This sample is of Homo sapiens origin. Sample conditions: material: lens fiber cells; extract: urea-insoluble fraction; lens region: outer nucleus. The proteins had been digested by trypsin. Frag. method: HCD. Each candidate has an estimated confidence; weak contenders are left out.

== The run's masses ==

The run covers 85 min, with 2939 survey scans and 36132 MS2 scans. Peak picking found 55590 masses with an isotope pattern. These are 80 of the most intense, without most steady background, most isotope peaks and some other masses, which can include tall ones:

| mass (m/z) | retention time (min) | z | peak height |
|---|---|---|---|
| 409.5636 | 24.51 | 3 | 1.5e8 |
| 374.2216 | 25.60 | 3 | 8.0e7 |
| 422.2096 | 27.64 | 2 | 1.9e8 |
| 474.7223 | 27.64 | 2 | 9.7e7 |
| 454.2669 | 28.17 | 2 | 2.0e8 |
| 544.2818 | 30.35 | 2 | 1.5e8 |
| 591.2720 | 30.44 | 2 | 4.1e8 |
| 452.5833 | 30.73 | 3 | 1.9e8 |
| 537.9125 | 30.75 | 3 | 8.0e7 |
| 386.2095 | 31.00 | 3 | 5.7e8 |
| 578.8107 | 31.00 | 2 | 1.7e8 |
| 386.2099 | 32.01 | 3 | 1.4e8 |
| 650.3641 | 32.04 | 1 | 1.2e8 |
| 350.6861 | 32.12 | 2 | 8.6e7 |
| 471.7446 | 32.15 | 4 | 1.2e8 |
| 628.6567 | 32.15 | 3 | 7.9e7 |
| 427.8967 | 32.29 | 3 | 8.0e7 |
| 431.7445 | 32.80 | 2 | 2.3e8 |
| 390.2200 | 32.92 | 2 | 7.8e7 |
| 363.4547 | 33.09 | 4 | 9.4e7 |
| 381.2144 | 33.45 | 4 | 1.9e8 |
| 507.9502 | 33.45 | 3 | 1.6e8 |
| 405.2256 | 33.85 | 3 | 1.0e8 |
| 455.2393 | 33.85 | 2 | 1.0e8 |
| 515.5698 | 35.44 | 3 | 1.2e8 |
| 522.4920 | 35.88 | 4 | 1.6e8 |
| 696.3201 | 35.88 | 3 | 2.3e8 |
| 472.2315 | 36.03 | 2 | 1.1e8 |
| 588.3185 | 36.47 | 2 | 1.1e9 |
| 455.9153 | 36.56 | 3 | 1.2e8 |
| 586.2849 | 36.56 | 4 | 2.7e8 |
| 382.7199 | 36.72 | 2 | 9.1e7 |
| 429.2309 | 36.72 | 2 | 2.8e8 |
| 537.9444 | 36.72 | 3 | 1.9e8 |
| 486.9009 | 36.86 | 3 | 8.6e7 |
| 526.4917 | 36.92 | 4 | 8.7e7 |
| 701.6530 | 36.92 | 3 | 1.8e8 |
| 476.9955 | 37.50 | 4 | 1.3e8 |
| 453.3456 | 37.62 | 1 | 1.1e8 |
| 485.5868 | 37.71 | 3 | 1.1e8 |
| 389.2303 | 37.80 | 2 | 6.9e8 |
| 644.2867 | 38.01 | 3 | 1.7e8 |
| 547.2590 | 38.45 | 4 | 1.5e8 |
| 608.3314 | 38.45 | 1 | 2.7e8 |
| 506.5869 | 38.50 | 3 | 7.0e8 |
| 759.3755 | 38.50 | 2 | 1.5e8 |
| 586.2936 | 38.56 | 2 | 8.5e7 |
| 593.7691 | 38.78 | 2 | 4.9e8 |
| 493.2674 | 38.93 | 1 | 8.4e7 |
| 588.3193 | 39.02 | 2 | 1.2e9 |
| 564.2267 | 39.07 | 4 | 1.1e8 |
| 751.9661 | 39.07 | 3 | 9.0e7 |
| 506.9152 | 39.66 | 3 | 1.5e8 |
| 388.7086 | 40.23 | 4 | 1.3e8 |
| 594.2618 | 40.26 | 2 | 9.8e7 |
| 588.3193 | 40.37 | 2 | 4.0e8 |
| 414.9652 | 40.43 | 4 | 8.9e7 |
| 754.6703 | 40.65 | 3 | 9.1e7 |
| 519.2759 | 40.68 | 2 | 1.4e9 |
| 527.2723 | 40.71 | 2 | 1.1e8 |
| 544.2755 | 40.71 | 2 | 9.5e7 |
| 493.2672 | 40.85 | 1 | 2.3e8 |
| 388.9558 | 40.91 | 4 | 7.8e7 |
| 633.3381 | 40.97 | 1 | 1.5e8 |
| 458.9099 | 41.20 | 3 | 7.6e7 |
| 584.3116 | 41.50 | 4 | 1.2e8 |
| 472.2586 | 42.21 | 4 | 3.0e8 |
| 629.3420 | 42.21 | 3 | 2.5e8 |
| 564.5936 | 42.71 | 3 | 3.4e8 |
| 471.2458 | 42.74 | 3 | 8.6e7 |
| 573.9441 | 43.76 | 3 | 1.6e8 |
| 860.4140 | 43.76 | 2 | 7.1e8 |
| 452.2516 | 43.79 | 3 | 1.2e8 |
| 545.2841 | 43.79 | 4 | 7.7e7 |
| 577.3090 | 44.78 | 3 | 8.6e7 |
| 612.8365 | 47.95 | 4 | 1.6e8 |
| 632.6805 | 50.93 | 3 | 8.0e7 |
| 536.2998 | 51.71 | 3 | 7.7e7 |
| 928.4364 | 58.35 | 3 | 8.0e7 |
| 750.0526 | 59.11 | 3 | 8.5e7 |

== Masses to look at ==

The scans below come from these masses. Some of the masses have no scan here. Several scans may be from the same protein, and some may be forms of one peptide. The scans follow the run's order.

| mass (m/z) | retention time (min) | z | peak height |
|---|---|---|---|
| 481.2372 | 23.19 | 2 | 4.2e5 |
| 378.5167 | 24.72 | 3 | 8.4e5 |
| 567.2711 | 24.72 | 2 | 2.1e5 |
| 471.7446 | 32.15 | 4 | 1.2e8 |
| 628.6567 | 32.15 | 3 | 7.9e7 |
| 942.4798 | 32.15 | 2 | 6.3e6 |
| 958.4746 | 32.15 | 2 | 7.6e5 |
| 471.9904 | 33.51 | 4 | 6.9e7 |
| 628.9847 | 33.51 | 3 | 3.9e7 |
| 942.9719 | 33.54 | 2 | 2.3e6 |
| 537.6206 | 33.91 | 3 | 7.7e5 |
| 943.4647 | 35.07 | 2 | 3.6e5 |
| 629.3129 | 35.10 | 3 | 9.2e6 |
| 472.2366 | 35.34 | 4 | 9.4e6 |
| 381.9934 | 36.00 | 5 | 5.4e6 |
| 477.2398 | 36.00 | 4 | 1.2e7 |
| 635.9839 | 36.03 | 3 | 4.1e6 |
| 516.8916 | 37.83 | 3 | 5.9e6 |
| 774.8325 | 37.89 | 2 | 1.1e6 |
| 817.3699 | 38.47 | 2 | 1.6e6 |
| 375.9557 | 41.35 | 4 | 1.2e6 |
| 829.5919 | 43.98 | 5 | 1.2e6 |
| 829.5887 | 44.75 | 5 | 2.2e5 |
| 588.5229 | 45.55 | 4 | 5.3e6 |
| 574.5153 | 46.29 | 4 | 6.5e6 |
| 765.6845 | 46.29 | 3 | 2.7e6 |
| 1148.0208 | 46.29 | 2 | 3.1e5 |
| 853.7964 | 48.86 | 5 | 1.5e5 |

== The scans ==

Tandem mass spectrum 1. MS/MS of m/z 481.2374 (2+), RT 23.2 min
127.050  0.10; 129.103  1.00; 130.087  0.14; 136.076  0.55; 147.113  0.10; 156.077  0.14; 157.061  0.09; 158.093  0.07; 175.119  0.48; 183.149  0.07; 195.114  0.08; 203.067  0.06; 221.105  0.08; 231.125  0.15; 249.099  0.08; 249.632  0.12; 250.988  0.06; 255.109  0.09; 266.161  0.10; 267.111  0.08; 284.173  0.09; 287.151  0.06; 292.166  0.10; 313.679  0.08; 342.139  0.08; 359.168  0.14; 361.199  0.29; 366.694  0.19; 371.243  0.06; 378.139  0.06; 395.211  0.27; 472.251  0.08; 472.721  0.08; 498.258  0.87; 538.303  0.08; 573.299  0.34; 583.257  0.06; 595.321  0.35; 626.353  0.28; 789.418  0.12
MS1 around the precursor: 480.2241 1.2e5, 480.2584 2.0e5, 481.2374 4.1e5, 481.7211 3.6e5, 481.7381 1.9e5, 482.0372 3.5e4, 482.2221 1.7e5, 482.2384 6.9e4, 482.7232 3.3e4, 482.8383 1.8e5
Identified fragments: 175.119 is y1 +R | 361.199 is y2 +W | 498.258 is y3 +H | 626.353 is y4 +K | 313.679 is y4++ | 789.418 is y5 +Y | 395.211 is y5++ | 158.093 is y1-NH3 | 583.257 is b5-H2O | 472.721 is precursor-NH3++ | 266.161 is KH internal | 292.166 is YK internal | 136.076 is imm. Y
Rank 1: GDYKHWR
Match probability: 99%
Alternatives: none
Protein: Beta-crystallin A3 (CRYBA1, P05813)

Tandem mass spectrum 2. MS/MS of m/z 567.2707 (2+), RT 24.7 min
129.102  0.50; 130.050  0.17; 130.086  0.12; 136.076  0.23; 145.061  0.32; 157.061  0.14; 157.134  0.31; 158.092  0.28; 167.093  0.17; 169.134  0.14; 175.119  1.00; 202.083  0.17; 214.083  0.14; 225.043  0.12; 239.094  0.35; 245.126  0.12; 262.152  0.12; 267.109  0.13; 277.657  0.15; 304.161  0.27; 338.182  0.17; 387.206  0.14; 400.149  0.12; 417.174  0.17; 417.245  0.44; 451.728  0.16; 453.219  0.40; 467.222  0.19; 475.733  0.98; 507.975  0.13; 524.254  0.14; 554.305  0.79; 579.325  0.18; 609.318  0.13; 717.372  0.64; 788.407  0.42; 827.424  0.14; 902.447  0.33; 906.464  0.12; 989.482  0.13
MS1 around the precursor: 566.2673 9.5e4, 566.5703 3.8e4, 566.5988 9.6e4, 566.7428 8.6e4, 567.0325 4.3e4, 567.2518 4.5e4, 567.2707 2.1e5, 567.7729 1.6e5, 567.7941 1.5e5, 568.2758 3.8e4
Identified fragments: 175.119 is y1 +R | 304.161 is y2 +E | 417.245 is y3 +I | 554.305 is y4 +H | 717.372 is y5 +Y | 788.407 is y6 +A | 902.447 is y7 +N | 451.728 is y7++ | 989.482 is y8 +S | 145.061 is b2 +SG | 417.174 is b5 +SNA | 158.092 is y1-NH3 | 214.083 is b3-H2O | 400.149 is b5-NH3 | 202.083 is SN internal | 136.076 is imm. Y
Rank 1: SGSNAYHIER
Match probability: 99%
Alternatives: none
Protein: Beta-crystallin A3 (CRYBA1, P05813)

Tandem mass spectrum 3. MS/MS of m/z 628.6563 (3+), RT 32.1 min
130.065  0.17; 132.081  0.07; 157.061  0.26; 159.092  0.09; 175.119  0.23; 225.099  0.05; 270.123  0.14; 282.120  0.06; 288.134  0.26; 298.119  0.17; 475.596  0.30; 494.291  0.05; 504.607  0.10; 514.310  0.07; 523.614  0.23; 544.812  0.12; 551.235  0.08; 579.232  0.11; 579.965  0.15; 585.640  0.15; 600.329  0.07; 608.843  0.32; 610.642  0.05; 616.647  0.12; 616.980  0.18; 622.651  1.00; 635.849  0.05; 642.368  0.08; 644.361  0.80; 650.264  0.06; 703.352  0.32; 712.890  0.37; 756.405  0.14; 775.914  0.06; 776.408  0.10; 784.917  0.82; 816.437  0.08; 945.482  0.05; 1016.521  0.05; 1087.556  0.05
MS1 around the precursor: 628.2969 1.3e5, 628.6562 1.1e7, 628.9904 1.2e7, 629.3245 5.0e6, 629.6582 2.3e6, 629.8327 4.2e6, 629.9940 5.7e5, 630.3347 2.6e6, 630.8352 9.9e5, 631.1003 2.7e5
Identified fragments: 175.119 is y1 +R | 494.291 is y8++ | 544.812 is y9++ +T | 608.843 is y10++ +Q | 644.361 is y11++ +A | 712.890 is y12++ +H | 756.405 is y13++ +S | 504.607 is y13+++ | 784.917 is y14++ +G | 523.614 is y14+++ | 585.640 is y15+++ +W | 514.310 is y4-NH3 | 642.368 is y5-NH3 | 600.329 is y10-NH3++ | 635.849 is y11-NH3++ | 775.914 is y14-H2O++ | 776.408 is y14-NH3++ | 298.119 is b2-H2O | 579.232 is b5-H2O | 650.264 is b6-H2O | 288.134 is a2 | 622.651 is precursor-H2O+++ | 225.099 is SH internal | 282.120 is GSH internal | 159.092 is imm. W
Rank 1: EWGSHAQTSQIQSIRR
Match probability: 99%
Alternatives: none
Protein: Beta-crystallin A3 (CRYBA1, P05813)

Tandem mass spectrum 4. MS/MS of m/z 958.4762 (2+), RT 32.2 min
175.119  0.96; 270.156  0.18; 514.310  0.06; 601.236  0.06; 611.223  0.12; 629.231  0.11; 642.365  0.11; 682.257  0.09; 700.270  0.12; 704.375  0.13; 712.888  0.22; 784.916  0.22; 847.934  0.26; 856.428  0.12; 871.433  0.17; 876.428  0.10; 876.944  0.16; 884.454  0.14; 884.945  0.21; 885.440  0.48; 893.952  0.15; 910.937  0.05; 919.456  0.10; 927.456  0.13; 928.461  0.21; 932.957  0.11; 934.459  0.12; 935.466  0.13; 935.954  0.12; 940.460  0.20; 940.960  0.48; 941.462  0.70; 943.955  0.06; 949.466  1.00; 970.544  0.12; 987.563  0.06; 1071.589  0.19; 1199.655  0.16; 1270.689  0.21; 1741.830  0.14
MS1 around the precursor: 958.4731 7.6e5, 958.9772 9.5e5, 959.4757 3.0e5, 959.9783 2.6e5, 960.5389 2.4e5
Identified fragments: 175.119 is y1 +R | 987.563 is y8 | 712.888 is y12++ | 784.916 is y14++ +GS | 893.952 is y15++ +W(diox) | 629.231 is b5 | 700.270 is b6 +A | 1741.830 is b15 | 514.310 is y4-NH3 | 642.365 is y5-NH3 | 970.544 is y8-NH3 | 1071.589 is y9-NH3 | 1199.655 is y10-NH3 | 1270.689 is y11-NH3 | 704.375 is y12-NH3++ | 884.945 is y15-H2O++ | 885.440 is y15-NH3++ | 611.223 is b5-H2O | 682.257 is b6-H2O | 601.236 is a5 | 949.466 is precursor-H2O++
Rank 1: EW(diox)GSHAQTSQIQSIRR
Match probability: 40%
Alternatives: none
Protein: Beta-crystallin A3 (CRYBA1, P05813), if the peptide is right

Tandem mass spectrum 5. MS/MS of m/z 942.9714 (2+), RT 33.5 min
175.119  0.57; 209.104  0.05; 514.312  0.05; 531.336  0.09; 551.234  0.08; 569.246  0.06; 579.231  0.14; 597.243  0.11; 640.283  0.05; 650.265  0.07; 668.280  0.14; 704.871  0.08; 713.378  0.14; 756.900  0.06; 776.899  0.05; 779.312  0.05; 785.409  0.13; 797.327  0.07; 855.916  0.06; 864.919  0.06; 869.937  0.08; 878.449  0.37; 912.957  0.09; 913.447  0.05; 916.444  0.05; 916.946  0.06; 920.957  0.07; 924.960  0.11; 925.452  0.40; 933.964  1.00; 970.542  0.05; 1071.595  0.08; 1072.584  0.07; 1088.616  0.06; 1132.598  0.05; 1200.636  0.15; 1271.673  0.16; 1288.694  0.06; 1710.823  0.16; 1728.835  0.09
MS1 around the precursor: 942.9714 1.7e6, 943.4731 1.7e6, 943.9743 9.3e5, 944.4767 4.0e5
Compared with scan 3, this peptide measures about 0.98 Da heavier. The peaks in common include that scan's y1. Shifted by that mass, divided by the ion's charge: scan 3's y12++ to 713.378, y13++ to 756.900, y14++ to 785.409.
Identified fragments: 175.119 is y1 +R | 531.336 is y4 +SIR | 1088.616 is y9 | 1288.694 is y11 +AQ(deam) | 713.378 is y12++ +H | 756.900 is y13++ +S | 785.409 is y14++ +G | 878.449 is y15++ +W | 597.243 is b5 | 668.280 is b6 +A | 797.327 is b7 +Q(deam) | 1710.823 is b15 | 855.916 is b15++ | 514.312 is y4-NH3 | 970.542 is y8-NH3 | 1071.595 is y9-NH3 | 1200.636 is y10-NH3 | 1271.673 is y11-NH3 | 704.871 is y12-NH3++ | 776.899 is y14-NH3++ | 869.937 is y15-NH3++ | 579.231 is b5-H2O | 650.265 is b6-H2O | 779.312 is b7-H2O | 569.246 is a5 | 640.283 is a6 | 933.964 is precursor-H2O++ | 209.104 is HA internal
Rank 1: EWGSHAQ(deam)TSQIQSIRR
Match probability: 98%
Alternatives: none
Protein: Beta-crystallin A3 (CRYBA1, P05813)

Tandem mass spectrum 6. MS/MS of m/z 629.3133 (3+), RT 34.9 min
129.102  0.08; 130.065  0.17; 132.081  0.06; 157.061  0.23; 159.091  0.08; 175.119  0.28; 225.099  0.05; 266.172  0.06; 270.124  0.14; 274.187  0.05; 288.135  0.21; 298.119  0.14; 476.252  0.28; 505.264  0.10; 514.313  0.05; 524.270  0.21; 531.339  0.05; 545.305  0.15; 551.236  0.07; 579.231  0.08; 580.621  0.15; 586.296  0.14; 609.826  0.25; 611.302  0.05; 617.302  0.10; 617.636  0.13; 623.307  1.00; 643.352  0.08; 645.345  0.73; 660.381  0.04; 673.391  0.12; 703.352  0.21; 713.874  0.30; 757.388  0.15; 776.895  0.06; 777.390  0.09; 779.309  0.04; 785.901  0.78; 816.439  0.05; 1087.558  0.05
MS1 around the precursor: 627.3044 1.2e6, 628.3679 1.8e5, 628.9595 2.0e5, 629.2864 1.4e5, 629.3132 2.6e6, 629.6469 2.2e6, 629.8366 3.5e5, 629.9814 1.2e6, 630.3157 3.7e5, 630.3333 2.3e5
Compared with scan 5, the neutral mass is about 0.99 Da heavier. Recurring here: scan 5's y1 and y4. Moved by the same mass, divided by the ion's charge: scan 5's y12++ to 713.874, y13++ to 757.388, y14++ to 785.901.
Identified fragments: 175.119 is y1 +R | 531.339 is y4 +SIR | 266.172 is y4++ | 660.381 is y5 +Q(deam) | 545.305 is y9++ | 609.826 is y10++ +Q(deam) | 645.345 is y11++ +A | 713.874 is y12++ +H | 757.388 is y13++ +S | 505.264 is y13+++ | 785.901 is y14++ +G | 524.270 is y14+++ | 586.296 is y15+++ +W | 514.313 is y4-NH3 | 643.352 is y5-NH3 | 776.895 is y14-H2O++ | 777.390 is y14-NH3++ | 298.119 is b2-H2O | 579.231 is b5-H2O | 779.309 is b7-H2O | 288.135 is a2 | 623.307 is precursor-H2O+++ | 225.099 is SH internal | 159.091 is imm. W
Rank 1: EWGSHAQ(deam)TSQIQ(deam)SIRR
Match probability: 95%
Alternatives: none
Protein: Beta-crystallin A3 (CRYBA1, P05813)

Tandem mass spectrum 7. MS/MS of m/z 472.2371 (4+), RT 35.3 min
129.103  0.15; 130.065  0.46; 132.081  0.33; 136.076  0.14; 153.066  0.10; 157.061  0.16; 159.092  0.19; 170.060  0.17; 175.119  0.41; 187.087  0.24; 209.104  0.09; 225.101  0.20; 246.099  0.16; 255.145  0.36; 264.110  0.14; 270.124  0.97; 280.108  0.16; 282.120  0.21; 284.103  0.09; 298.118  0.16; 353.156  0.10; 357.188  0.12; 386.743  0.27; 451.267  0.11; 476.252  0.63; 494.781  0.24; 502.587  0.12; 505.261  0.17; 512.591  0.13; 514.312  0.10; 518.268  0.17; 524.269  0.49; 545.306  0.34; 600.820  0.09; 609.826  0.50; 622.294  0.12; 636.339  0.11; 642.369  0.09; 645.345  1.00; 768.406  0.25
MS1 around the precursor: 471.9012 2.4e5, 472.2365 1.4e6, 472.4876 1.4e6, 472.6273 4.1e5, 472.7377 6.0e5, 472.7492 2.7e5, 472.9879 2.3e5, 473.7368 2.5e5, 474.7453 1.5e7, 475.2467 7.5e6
Same neutral mass as scan 6, in a different charge state and at about the same time. A modification may sit on another residue here, which would move the fragments between the two sites. Recurring here: scan 6's y1, y9++, y10++, y11++, y13+++ and y14+++.
Identified fragments: 175.119 is y1 +R | 386.743 is y6++ | 451.267 is y7++ +Q(deam) | 494.781 is y8++ +S | 545.306 is y9++ +T | 609.826 is y10++ +Q(deam) | 645.345 is y11++ +A | 476.252 is y12+++ +H | 505.261 is y13+++ +S | 524.269 is y14+++ +G | 514.312 is y4-NH3 | 642.369 is y5-NH3 | 600.820 is y10-H2O++ | 636.339 is y11-H2O++ | 298.118 is b2-H2O | 209.104 is HA internal | 225.101 is SH internal | 264.110 is GSH-H2O internal | 282.120 is GSH internal | 353.156 is GSHA internal | 159.092 is imm. W
Rank 1: EWGSHAQ(deam)TSQ(deam)IQSIRR
Match probability: 95%
Alternatives: none
Protein: Beta-crystallin A3 (CRYBA1, P05813)

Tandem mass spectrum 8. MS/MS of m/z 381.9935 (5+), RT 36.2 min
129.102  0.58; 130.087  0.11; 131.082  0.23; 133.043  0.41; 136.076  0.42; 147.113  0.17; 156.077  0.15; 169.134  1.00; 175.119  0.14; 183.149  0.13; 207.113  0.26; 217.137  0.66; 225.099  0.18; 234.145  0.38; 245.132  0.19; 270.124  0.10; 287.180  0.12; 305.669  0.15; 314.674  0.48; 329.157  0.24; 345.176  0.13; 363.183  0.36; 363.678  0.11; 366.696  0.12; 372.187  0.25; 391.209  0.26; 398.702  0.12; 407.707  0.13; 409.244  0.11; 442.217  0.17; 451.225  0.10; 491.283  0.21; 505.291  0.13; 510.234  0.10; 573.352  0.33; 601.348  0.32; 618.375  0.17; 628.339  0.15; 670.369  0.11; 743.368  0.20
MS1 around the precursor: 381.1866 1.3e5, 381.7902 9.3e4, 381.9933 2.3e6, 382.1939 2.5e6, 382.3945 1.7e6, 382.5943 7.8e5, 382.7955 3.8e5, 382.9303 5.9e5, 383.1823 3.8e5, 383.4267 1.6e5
Identified fragments: 147.113 is y1 +K | 234.145 is y2 +S | 491.283 is y4 +KE | 628.339 is y5 +H | 314.674 is y5++ | 743.368 is y6 +N(deam) | 372.187 is y6++ | 407.707 is y7++ +A | 451.225 is y8++ +S | 245.132 is b2 +LM | 366.696 is b6++ | 129.102 is y1-H2O | 130.087 is y1-NH3 | 345.176 is y3-H2O | 305.669 is y5-H2O++ | 363.678 is y6-NH3++ | 398.702 is y7-H2O++ | 442.217 is y8-H2O++ | 217.137 is a2 | 391.209 is SFR internal | 510.234 is N(deam)HKE internal | 133.043 is imm. C(cam)
Rank 1: LMSFRPIC(cam)SAN(deam)HKESK
Match probability: 99%
Alternatives: none
Protein: Beta-crystallin A3 (CRYBA1, P05813)

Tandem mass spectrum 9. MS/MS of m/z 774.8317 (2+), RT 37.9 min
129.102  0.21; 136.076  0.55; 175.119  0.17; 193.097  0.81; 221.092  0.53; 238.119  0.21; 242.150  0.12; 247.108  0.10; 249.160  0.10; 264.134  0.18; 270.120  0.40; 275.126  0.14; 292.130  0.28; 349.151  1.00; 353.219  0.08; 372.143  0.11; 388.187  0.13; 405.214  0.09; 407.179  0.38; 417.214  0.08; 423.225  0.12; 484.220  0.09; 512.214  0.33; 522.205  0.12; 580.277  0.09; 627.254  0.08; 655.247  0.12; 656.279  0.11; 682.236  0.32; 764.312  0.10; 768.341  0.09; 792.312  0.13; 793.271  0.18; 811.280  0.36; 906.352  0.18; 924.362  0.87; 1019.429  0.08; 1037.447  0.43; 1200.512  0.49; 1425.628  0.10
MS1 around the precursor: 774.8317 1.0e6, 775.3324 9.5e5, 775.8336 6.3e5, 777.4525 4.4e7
Identified fragments: 270.120 is y3 +HGG | 407.179 is y4 +H | 522.205 is y5 +D | 682.236 is y6 +C(cam) | 811.280 is y7 +E | 924.362 is y8 +L | 1037.447 is y9 +I | 1200.512 is y10 +Y | 221.092 is b2 +GY | 349.151 is b3 +Q | 512.214 is b4 +Y | 793.271 is y7-H2O | 906.352 is y8-H2O | 1019.429 is y9-H2O | 656.279 is y11-NH3++ | 193.097 is a2 | 484.220 is a4 | 264.134 is YQ-CO internal | 275.126 is HH internal | 292.130 is YQ internal | 405.214 is QYI internal | 136.076 is imm. Y
Rank 1: GYQYILEC(cam)DHHGG
Match probability: 99%
Alternatives: none
Protein: Beta-crystallin A3 (CRYBA1, P05813)

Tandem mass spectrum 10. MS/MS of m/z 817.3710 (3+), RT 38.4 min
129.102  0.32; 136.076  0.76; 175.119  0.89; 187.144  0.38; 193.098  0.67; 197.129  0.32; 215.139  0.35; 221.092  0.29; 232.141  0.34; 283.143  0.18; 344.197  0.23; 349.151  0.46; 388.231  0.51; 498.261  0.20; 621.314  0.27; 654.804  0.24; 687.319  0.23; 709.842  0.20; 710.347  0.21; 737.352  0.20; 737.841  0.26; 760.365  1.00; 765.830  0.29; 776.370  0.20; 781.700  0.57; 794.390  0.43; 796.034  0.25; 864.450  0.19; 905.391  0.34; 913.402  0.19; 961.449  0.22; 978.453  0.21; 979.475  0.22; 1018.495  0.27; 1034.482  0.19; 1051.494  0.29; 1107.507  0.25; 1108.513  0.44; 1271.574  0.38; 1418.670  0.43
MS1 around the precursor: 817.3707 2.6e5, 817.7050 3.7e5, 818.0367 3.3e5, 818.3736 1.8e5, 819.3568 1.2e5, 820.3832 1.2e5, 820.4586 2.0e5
Identified fragments: 175.119 is y1 +R | 498.261 is y3 +HW | 961.449 is y7 | 1018.495 is y8 +G | 654.804 is y10++ +HH(ox) | 913.402 is y14++ | 221.092 is b2 +GY | 349.151 is b3 +Q | 193.098 is a2 | 136.076 is imm. Y
Rank 1: GYQYILEC(cam)DHH(ox)GGDYKHWR
Match probability: 15%
Alternatives: GYQYILEC(cam)DH(ox)HGGDYKHWR (15%)
Protein: Beta-crystallin A3 (CRYBA1, P05813), if the peptide is right

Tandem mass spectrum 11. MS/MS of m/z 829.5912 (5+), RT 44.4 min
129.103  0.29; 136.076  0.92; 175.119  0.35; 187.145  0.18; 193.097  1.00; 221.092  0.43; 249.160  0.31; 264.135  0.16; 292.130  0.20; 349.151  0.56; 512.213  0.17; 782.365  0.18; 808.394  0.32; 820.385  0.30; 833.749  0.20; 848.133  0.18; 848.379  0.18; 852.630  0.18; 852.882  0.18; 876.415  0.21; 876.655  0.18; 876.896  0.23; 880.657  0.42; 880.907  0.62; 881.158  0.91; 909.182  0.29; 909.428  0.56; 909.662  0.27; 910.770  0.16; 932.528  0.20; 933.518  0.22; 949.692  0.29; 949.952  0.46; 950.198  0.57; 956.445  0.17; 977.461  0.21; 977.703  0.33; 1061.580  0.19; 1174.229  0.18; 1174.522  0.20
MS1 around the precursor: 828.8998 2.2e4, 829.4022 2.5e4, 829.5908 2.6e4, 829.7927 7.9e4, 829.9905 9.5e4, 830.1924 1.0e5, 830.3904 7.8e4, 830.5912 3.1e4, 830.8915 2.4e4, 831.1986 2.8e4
Identified fragments: 175.119 is y1 +R | 221.092 is b2 +GY | 349.151 is b3 +Q | 512.213 is b4 +Y | 193.097 is a2 | 136.076 is imm. Y
Rank 1: GYQYILEC(cam)DHHGGDYKHWREWGSHAQTSQIQSIR with an M+1 precursor
Match probability: 50%
Alternatives: none
Protein: Beta-crystallin A3 (CRYBA1, P05813), if the peptide is right

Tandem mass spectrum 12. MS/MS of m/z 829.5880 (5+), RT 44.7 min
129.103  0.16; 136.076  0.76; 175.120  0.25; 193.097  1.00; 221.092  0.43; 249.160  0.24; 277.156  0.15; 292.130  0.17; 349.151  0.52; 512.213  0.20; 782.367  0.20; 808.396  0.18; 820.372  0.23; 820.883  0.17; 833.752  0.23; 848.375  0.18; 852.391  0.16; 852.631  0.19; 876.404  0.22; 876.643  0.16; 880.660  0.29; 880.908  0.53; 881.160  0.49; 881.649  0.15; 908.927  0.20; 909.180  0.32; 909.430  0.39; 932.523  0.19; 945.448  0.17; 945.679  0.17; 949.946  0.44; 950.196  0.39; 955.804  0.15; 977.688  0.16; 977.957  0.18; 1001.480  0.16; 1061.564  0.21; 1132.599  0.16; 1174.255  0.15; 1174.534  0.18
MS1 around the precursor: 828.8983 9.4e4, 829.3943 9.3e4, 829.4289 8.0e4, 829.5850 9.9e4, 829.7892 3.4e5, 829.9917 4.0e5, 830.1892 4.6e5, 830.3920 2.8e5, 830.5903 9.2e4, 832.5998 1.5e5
Against scan 9, the neutral mass is about 2595.25 Da heavier. Shared peaks include that scan's b2, b3 and b4.
Identified fragments: 175.120 is y1 +R | 932.523 is y8 | 1061.564 is y9 +Q(deam) | 1132.599 is y10 +A | 833.752 is y20+++ | 955.804 is y24+++ | 1001.480 is y25+++ +H | 221.092 is b2 +GY | 349.151 is b3 +Q | 512.213 is b4 +Y | 193.097 is a2 | 136.076 is imm. Y
Rank 1: GYQYILEC(cam)DHHGGDYKHWREWGSHAQ(deam)TSQIQSIR
Match probability: 85%
Alternatives: none
Protein: Beta-crystallin A3 (CRYBA1, P05813)

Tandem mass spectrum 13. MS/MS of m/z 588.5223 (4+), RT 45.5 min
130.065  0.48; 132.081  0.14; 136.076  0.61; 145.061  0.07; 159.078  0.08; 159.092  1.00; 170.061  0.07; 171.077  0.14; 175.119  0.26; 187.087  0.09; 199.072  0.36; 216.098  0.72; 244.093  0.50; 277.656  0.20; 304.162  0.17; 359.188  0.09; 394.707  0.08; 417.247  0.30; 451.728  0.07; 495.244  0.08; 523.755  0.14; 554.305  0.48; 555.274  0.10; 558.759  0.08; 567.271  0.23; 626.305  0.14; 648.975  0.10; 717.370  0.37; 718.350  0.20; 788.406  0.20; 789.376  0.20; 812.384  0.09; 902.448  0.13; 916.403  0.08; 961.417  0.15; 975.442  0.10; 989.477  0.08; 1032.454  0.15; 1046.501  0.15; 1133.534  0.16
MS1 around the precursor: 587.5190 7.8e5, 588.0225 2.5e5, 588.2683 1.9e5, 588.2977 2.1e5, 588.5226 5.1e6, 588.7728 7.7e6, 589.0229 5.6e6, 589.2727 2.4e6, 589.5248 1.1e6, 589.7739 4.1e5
Relative to scan 2, the neutral mass is about 1217.53 Da heavier. The peaks in common include scan 2's y2, y3, y4, y5, y6, y7, y7++ and y8.
Identified fragments: 175.119 is y1 +R | 304.162 is y2 +E | 417.247 is y3 +I | 554.305 is y4 +H | 277.656 is y4++ | 717.370 is y5 +Y | 359.188 is y5++ | 788.406 is y6 +A | 394.707 is y6++ | 902.448 is y7 +N | 451.728 is y7++ | 989.477 is y8 +S | 495.244 is y8++ | 1046.501 is y9 +G | 523.755 is y9++ | 1133.534 is y10 +S | 567.271 is y10++ | 648.975 is y16+++ | 244.093 is b2 +(cam)-GE | 961.417 is b7 | 1032.454 is b8 +A | 558.759 is y10-NH3++ | 216.098 is a2 | 145.061 is SG internal | 626.305 is PRWDA internal | 812.384 is PRWDAW internal | 136.076 is imm. Y | 159.092 is imm. W
Rank 1: (cam)-GEYPRWDAWSGSNAYHIER
Match probability: 60%
Alternatives: GE(cam)YPRWDAWSGSNAYHIER (10%)
Protein: Beta-crystallin A3 (CRYBA1, P05813), if the peptide is right

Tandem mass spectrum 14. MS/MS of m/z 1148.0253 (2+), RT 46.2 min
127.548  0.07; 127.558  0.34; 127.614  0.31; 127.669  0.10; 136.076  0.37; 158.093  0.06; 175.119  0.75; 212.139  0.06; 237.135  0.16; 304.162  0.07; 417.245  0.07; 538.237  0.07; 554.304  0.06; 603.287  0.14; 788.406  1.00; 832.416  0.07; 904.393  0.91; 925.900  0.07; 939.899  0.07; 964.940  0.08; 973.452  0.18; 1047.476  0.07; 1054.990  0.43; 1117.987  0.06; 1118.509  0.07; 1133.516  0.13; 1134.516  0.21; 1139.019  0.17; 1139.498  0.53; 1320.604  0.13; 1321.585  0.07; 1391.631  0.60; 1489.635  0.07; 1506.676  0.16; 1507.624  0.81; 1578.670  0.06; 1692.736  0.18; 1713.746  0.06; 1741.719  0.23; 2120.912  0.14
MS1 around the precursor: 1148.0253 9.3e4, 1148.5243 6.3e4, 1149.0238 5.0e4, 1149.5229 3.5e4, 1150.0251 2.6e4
Against scan 2, this peptide measures about 1161.51 Da heavier. Recurring here: that scan's y1, y2, y3, y4 and y6. Moved by the same mass: scan 2's b5 to 1578.670 (b14 here).
Identified fragments: 175.119 is y1 +R | 304.162 is y2 +E | 417.245 is y3 +I | 554.304 is y4 +H | 788.406 is y6 +AY | 1047.476 is y9 +GSN(deam) | 1134.516 is y10 +S | 1320.604 is y11 +W | 1391.631 is y12 +A | 1506.676 is y13 +D | 1692.736 is y14 +W | 973.452 is y16++ +PR | 1054.990 is y17++ +Y | 603.287 is b5 | 904.393 is b7 +WD | 1507.624 is b13 | 1578.670 is b14 +A | 1741.719 is b15 +Y | 939.899 is b16++ +H | 2120.912 is b18 +IE | 158.093 is y1-NH3 | 964.940 is y16-NH3++ | 1489.635 is b13-H2O | 1139.019 is precursor-H2O++ | 1139.498 is precursor-NH3++ | 136.076 is imm. Y
Rank 1: GEYPRWDAWSGSN(deam)AYHIER
Match probability: 99%
Alternatives: none
Protein: Beta-crystallin A3 (CRYBA1, P05813)

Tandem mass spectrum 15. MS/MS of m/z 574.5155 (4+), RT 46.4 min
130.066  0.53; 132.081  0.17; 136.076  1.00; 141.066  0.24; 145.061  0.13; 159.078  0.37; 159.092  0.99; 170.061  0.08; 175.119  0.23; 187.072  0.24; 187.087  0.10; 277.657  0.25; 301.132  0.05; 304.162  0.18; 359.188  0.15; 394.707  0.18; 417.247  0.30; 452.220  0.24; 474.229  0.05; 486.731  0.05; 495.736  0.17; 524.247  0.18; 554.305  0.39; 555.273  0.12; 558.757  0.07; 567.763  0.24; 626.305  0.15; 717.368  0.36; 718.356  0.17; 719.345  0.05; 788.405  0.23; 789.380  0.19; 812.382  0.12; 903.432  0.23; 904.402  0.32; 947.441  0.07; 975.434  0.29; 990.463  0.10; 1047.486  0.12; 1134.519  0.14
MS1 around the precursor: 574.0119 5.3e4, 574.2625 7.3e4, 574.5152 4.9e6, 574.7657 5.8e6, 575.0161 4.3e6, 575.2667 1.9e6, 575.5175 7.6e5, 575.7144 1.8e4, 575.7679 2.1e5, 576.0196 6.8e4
The same neutral mass as scan 14, at another charge and at about the same time. The peaks in common include scan 14's b7, y1, y2, y3, y4, y6, y9 and y10.
Identified fragments: 175.119 is y1 +R | 304.162 is y2 +E | 417.247 is y3 +I | 554.305 is y4 +H | 277.657 is y4++ | 717.368 is y5 +Y | 359.188 is y5++ | 788.405 is y6 +A | 394.707 is y6++ | 903.432 is y7 +N(deam) | 452.220 is y7++ | 990.463 is y8 +S | 495.736 is y8++ | 1047.486 is y9 +G | 524.247 is y9++ | 1134.519 is y10 +S | 567.763 is y10++ | 187.072 is b2 +GE | 904.402 is b7 | 975.434 is b8 +A | 486.731 is y8-H2O++ | 558.757 is y10-H2O++ | 159.078 is a2 | 947.441 is a8 | 145.061 is SG internal | 301.132 is YH internal | 626.305 is PRWDA internal | 812.382 is PRWDAW internal | 136.076 is imm. Y | 159.092 is imm. W
Rank 1: GEYPRWDAWSGSN(deam)AYHIER
Match probability: 99%
Alternatives: none
Protein: Beta-crystallin A3 (CRYBA1, P05813)

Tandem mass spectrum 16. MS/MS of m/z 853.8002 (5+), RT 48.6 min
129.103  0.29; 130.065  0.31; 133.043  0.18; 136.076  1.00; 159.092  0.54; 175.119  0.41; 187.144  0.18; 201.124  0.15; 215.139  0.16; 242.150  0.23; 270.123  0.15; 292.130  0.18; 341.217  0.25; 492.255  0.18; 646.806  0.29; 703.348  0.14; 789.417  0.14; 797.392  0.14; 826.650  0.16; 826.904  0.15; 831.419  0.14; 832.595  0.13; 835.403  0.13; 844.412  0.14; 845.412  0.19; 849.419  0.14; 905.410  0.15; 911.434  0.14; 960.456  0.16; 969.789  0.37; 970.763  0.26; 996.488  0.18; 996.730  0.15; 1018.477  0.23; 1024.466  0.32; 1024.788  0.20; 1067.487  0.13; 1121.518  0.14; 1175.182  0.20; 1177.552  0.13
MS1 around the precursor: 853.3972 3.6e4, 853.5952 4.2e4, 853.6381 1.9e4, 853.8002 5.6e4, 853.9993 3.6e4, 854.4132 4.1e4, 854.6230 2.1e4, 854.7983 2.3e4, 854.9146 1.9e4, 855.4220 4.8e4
Identified fragments: 175.119 is y1 +R | 789.417 is y5 | 1018.477 is y8 +GGD | 646.806 is y10++ +HH | 242.150 is b2 +IQ | 133.043 is imm. C(cam) | 136.076 is imm. Y | 159.092 is imm. W
Rank 1: IQSGAWVC(cam)YQYPGYRGYQYILEC(cam)DHHGGDYKHWR with an M+2 precursor
Match probability: 55%
Alternatives: none
Protein: Beta-crystallin A3 (CRYBA1, P05813), if the peptide is right

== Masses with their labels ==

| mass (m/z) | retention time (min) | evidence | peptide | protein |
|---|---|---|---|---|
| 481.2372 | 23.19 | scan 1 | GDYKHWR | CRYBA1 |
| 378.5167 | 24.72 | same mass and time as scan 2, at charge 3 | SGSNAYHIER | CRYBA1 |
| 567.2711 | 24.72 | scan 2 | SGSNAYHIER | CRYBA1 |
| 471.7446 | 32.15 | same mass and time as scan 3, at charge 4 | EWGSHAQTSQIQSIRR | CRYBA1 |
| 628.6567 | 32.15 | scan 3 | EWGSHAQTSQIQSIRR | CRYBA1 |
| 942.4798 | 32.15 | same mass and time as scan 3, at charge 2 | EWGSHAQTSQIQSIRR | CRYBA1 |
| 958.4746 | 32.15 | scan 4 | EW(diox)GSHAQTSQIQSIRR (only a guess) | CRYBA1, if the peptide is right |
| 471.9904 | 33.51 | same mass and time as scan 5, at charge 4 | EWGSHAQ(deam)TSQIQSIRR | CRYBA1 |
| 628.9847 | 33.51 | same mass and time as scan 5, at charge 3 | EWGSHAQ(deam)TSQIQSIRR | CRYBA1 |
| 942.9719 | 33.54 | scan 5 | EWGSHAQ(deam)TSQIQSIRR | CRYBA1 |
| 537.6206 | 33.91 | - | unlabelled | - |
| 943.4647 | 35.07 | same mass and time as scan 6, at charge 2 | EWGSHAQ(deam)TSQIQ(deam)SIRR | CRYBA1 |
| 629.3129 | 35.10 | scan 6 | EWGSHAQ(deam)TSQIQ(deam)SIRR | CRYBA1 |
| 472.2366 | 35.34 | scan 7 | EWGSHAQ(deam)TSQ(deam)IQSIRR | CRYBA1 |
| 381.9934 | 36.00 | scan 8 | LMSFRPIC(cam)SAN(deam)HKESK | CRYBA1 |
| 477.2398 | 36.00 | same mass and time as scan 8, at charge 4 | LMSFRPIC(cam)SAN(deam)HKESK | CRYBA1 |
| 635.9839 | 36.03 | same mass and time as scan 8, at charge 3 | LMSFRPIC(cam)SAN(deam)HKESK | CRYBA1 |
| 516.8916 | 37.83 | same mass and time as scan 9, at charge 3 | GYQYILEC(cam)DHHGG | CRYBA1 |
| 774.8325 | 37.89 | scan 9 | GYQYILEC(cam)DHHGG | CRYBA1 |
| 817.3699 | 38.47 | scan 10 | GYQYILEC(cam)DHH(ox)GGDYKHWR (only a guess) | CRYBA1, if the peptide is right |
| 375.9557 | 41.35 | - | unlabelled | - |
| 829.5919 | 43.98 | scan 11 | GYQYILEC(cam)DHHGGDYKHWREWGSHAQTSQIQSIR with an M+1 precursor (uncertain) | CRYBA1, if the peptide is right |
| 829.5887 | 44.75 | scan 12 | GYQYILEC(cam)DHHGGDYKHWREWGSHAQ(deam)TSQIQSIR | CRYBA1 |
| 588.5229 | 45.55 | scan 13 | (cam)-GEYPRWDAWSGSNAYHIER (uncertain) | CRYBA1, if the peptide is right |
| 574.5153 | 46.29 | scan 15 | GEYPRWDAWSGSN(deam)AYHIER | CRYBA1 |
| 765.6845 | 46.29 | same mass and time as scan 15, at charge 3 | GEYPRWDAWSGSN(deam)AYHIER | CRYBA1 |
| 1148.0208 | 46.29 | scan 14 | GEYPRWDAWSGSN(deam)AYHIER | CRYBA1 |
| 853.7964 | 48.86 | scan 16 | IQSGAWVC(cam)YQYPGYRGYQYILEC(cam)DHHGGDYKHWR with an M+2 precursor (uncertain) | CRYBA1, if the peptide is right |

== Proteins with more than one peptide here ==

- Scans 1, 2, 3, 5, 6, 7, 8, 9, 12, 14 and 15: 7 peptides of Beta-crystallin A3 (CRYBA1, P05813). These scans cover residues 91-125 and 178-212 of its 215 residues. Scans 4, 10, 11, 13 and 16 may belong here too.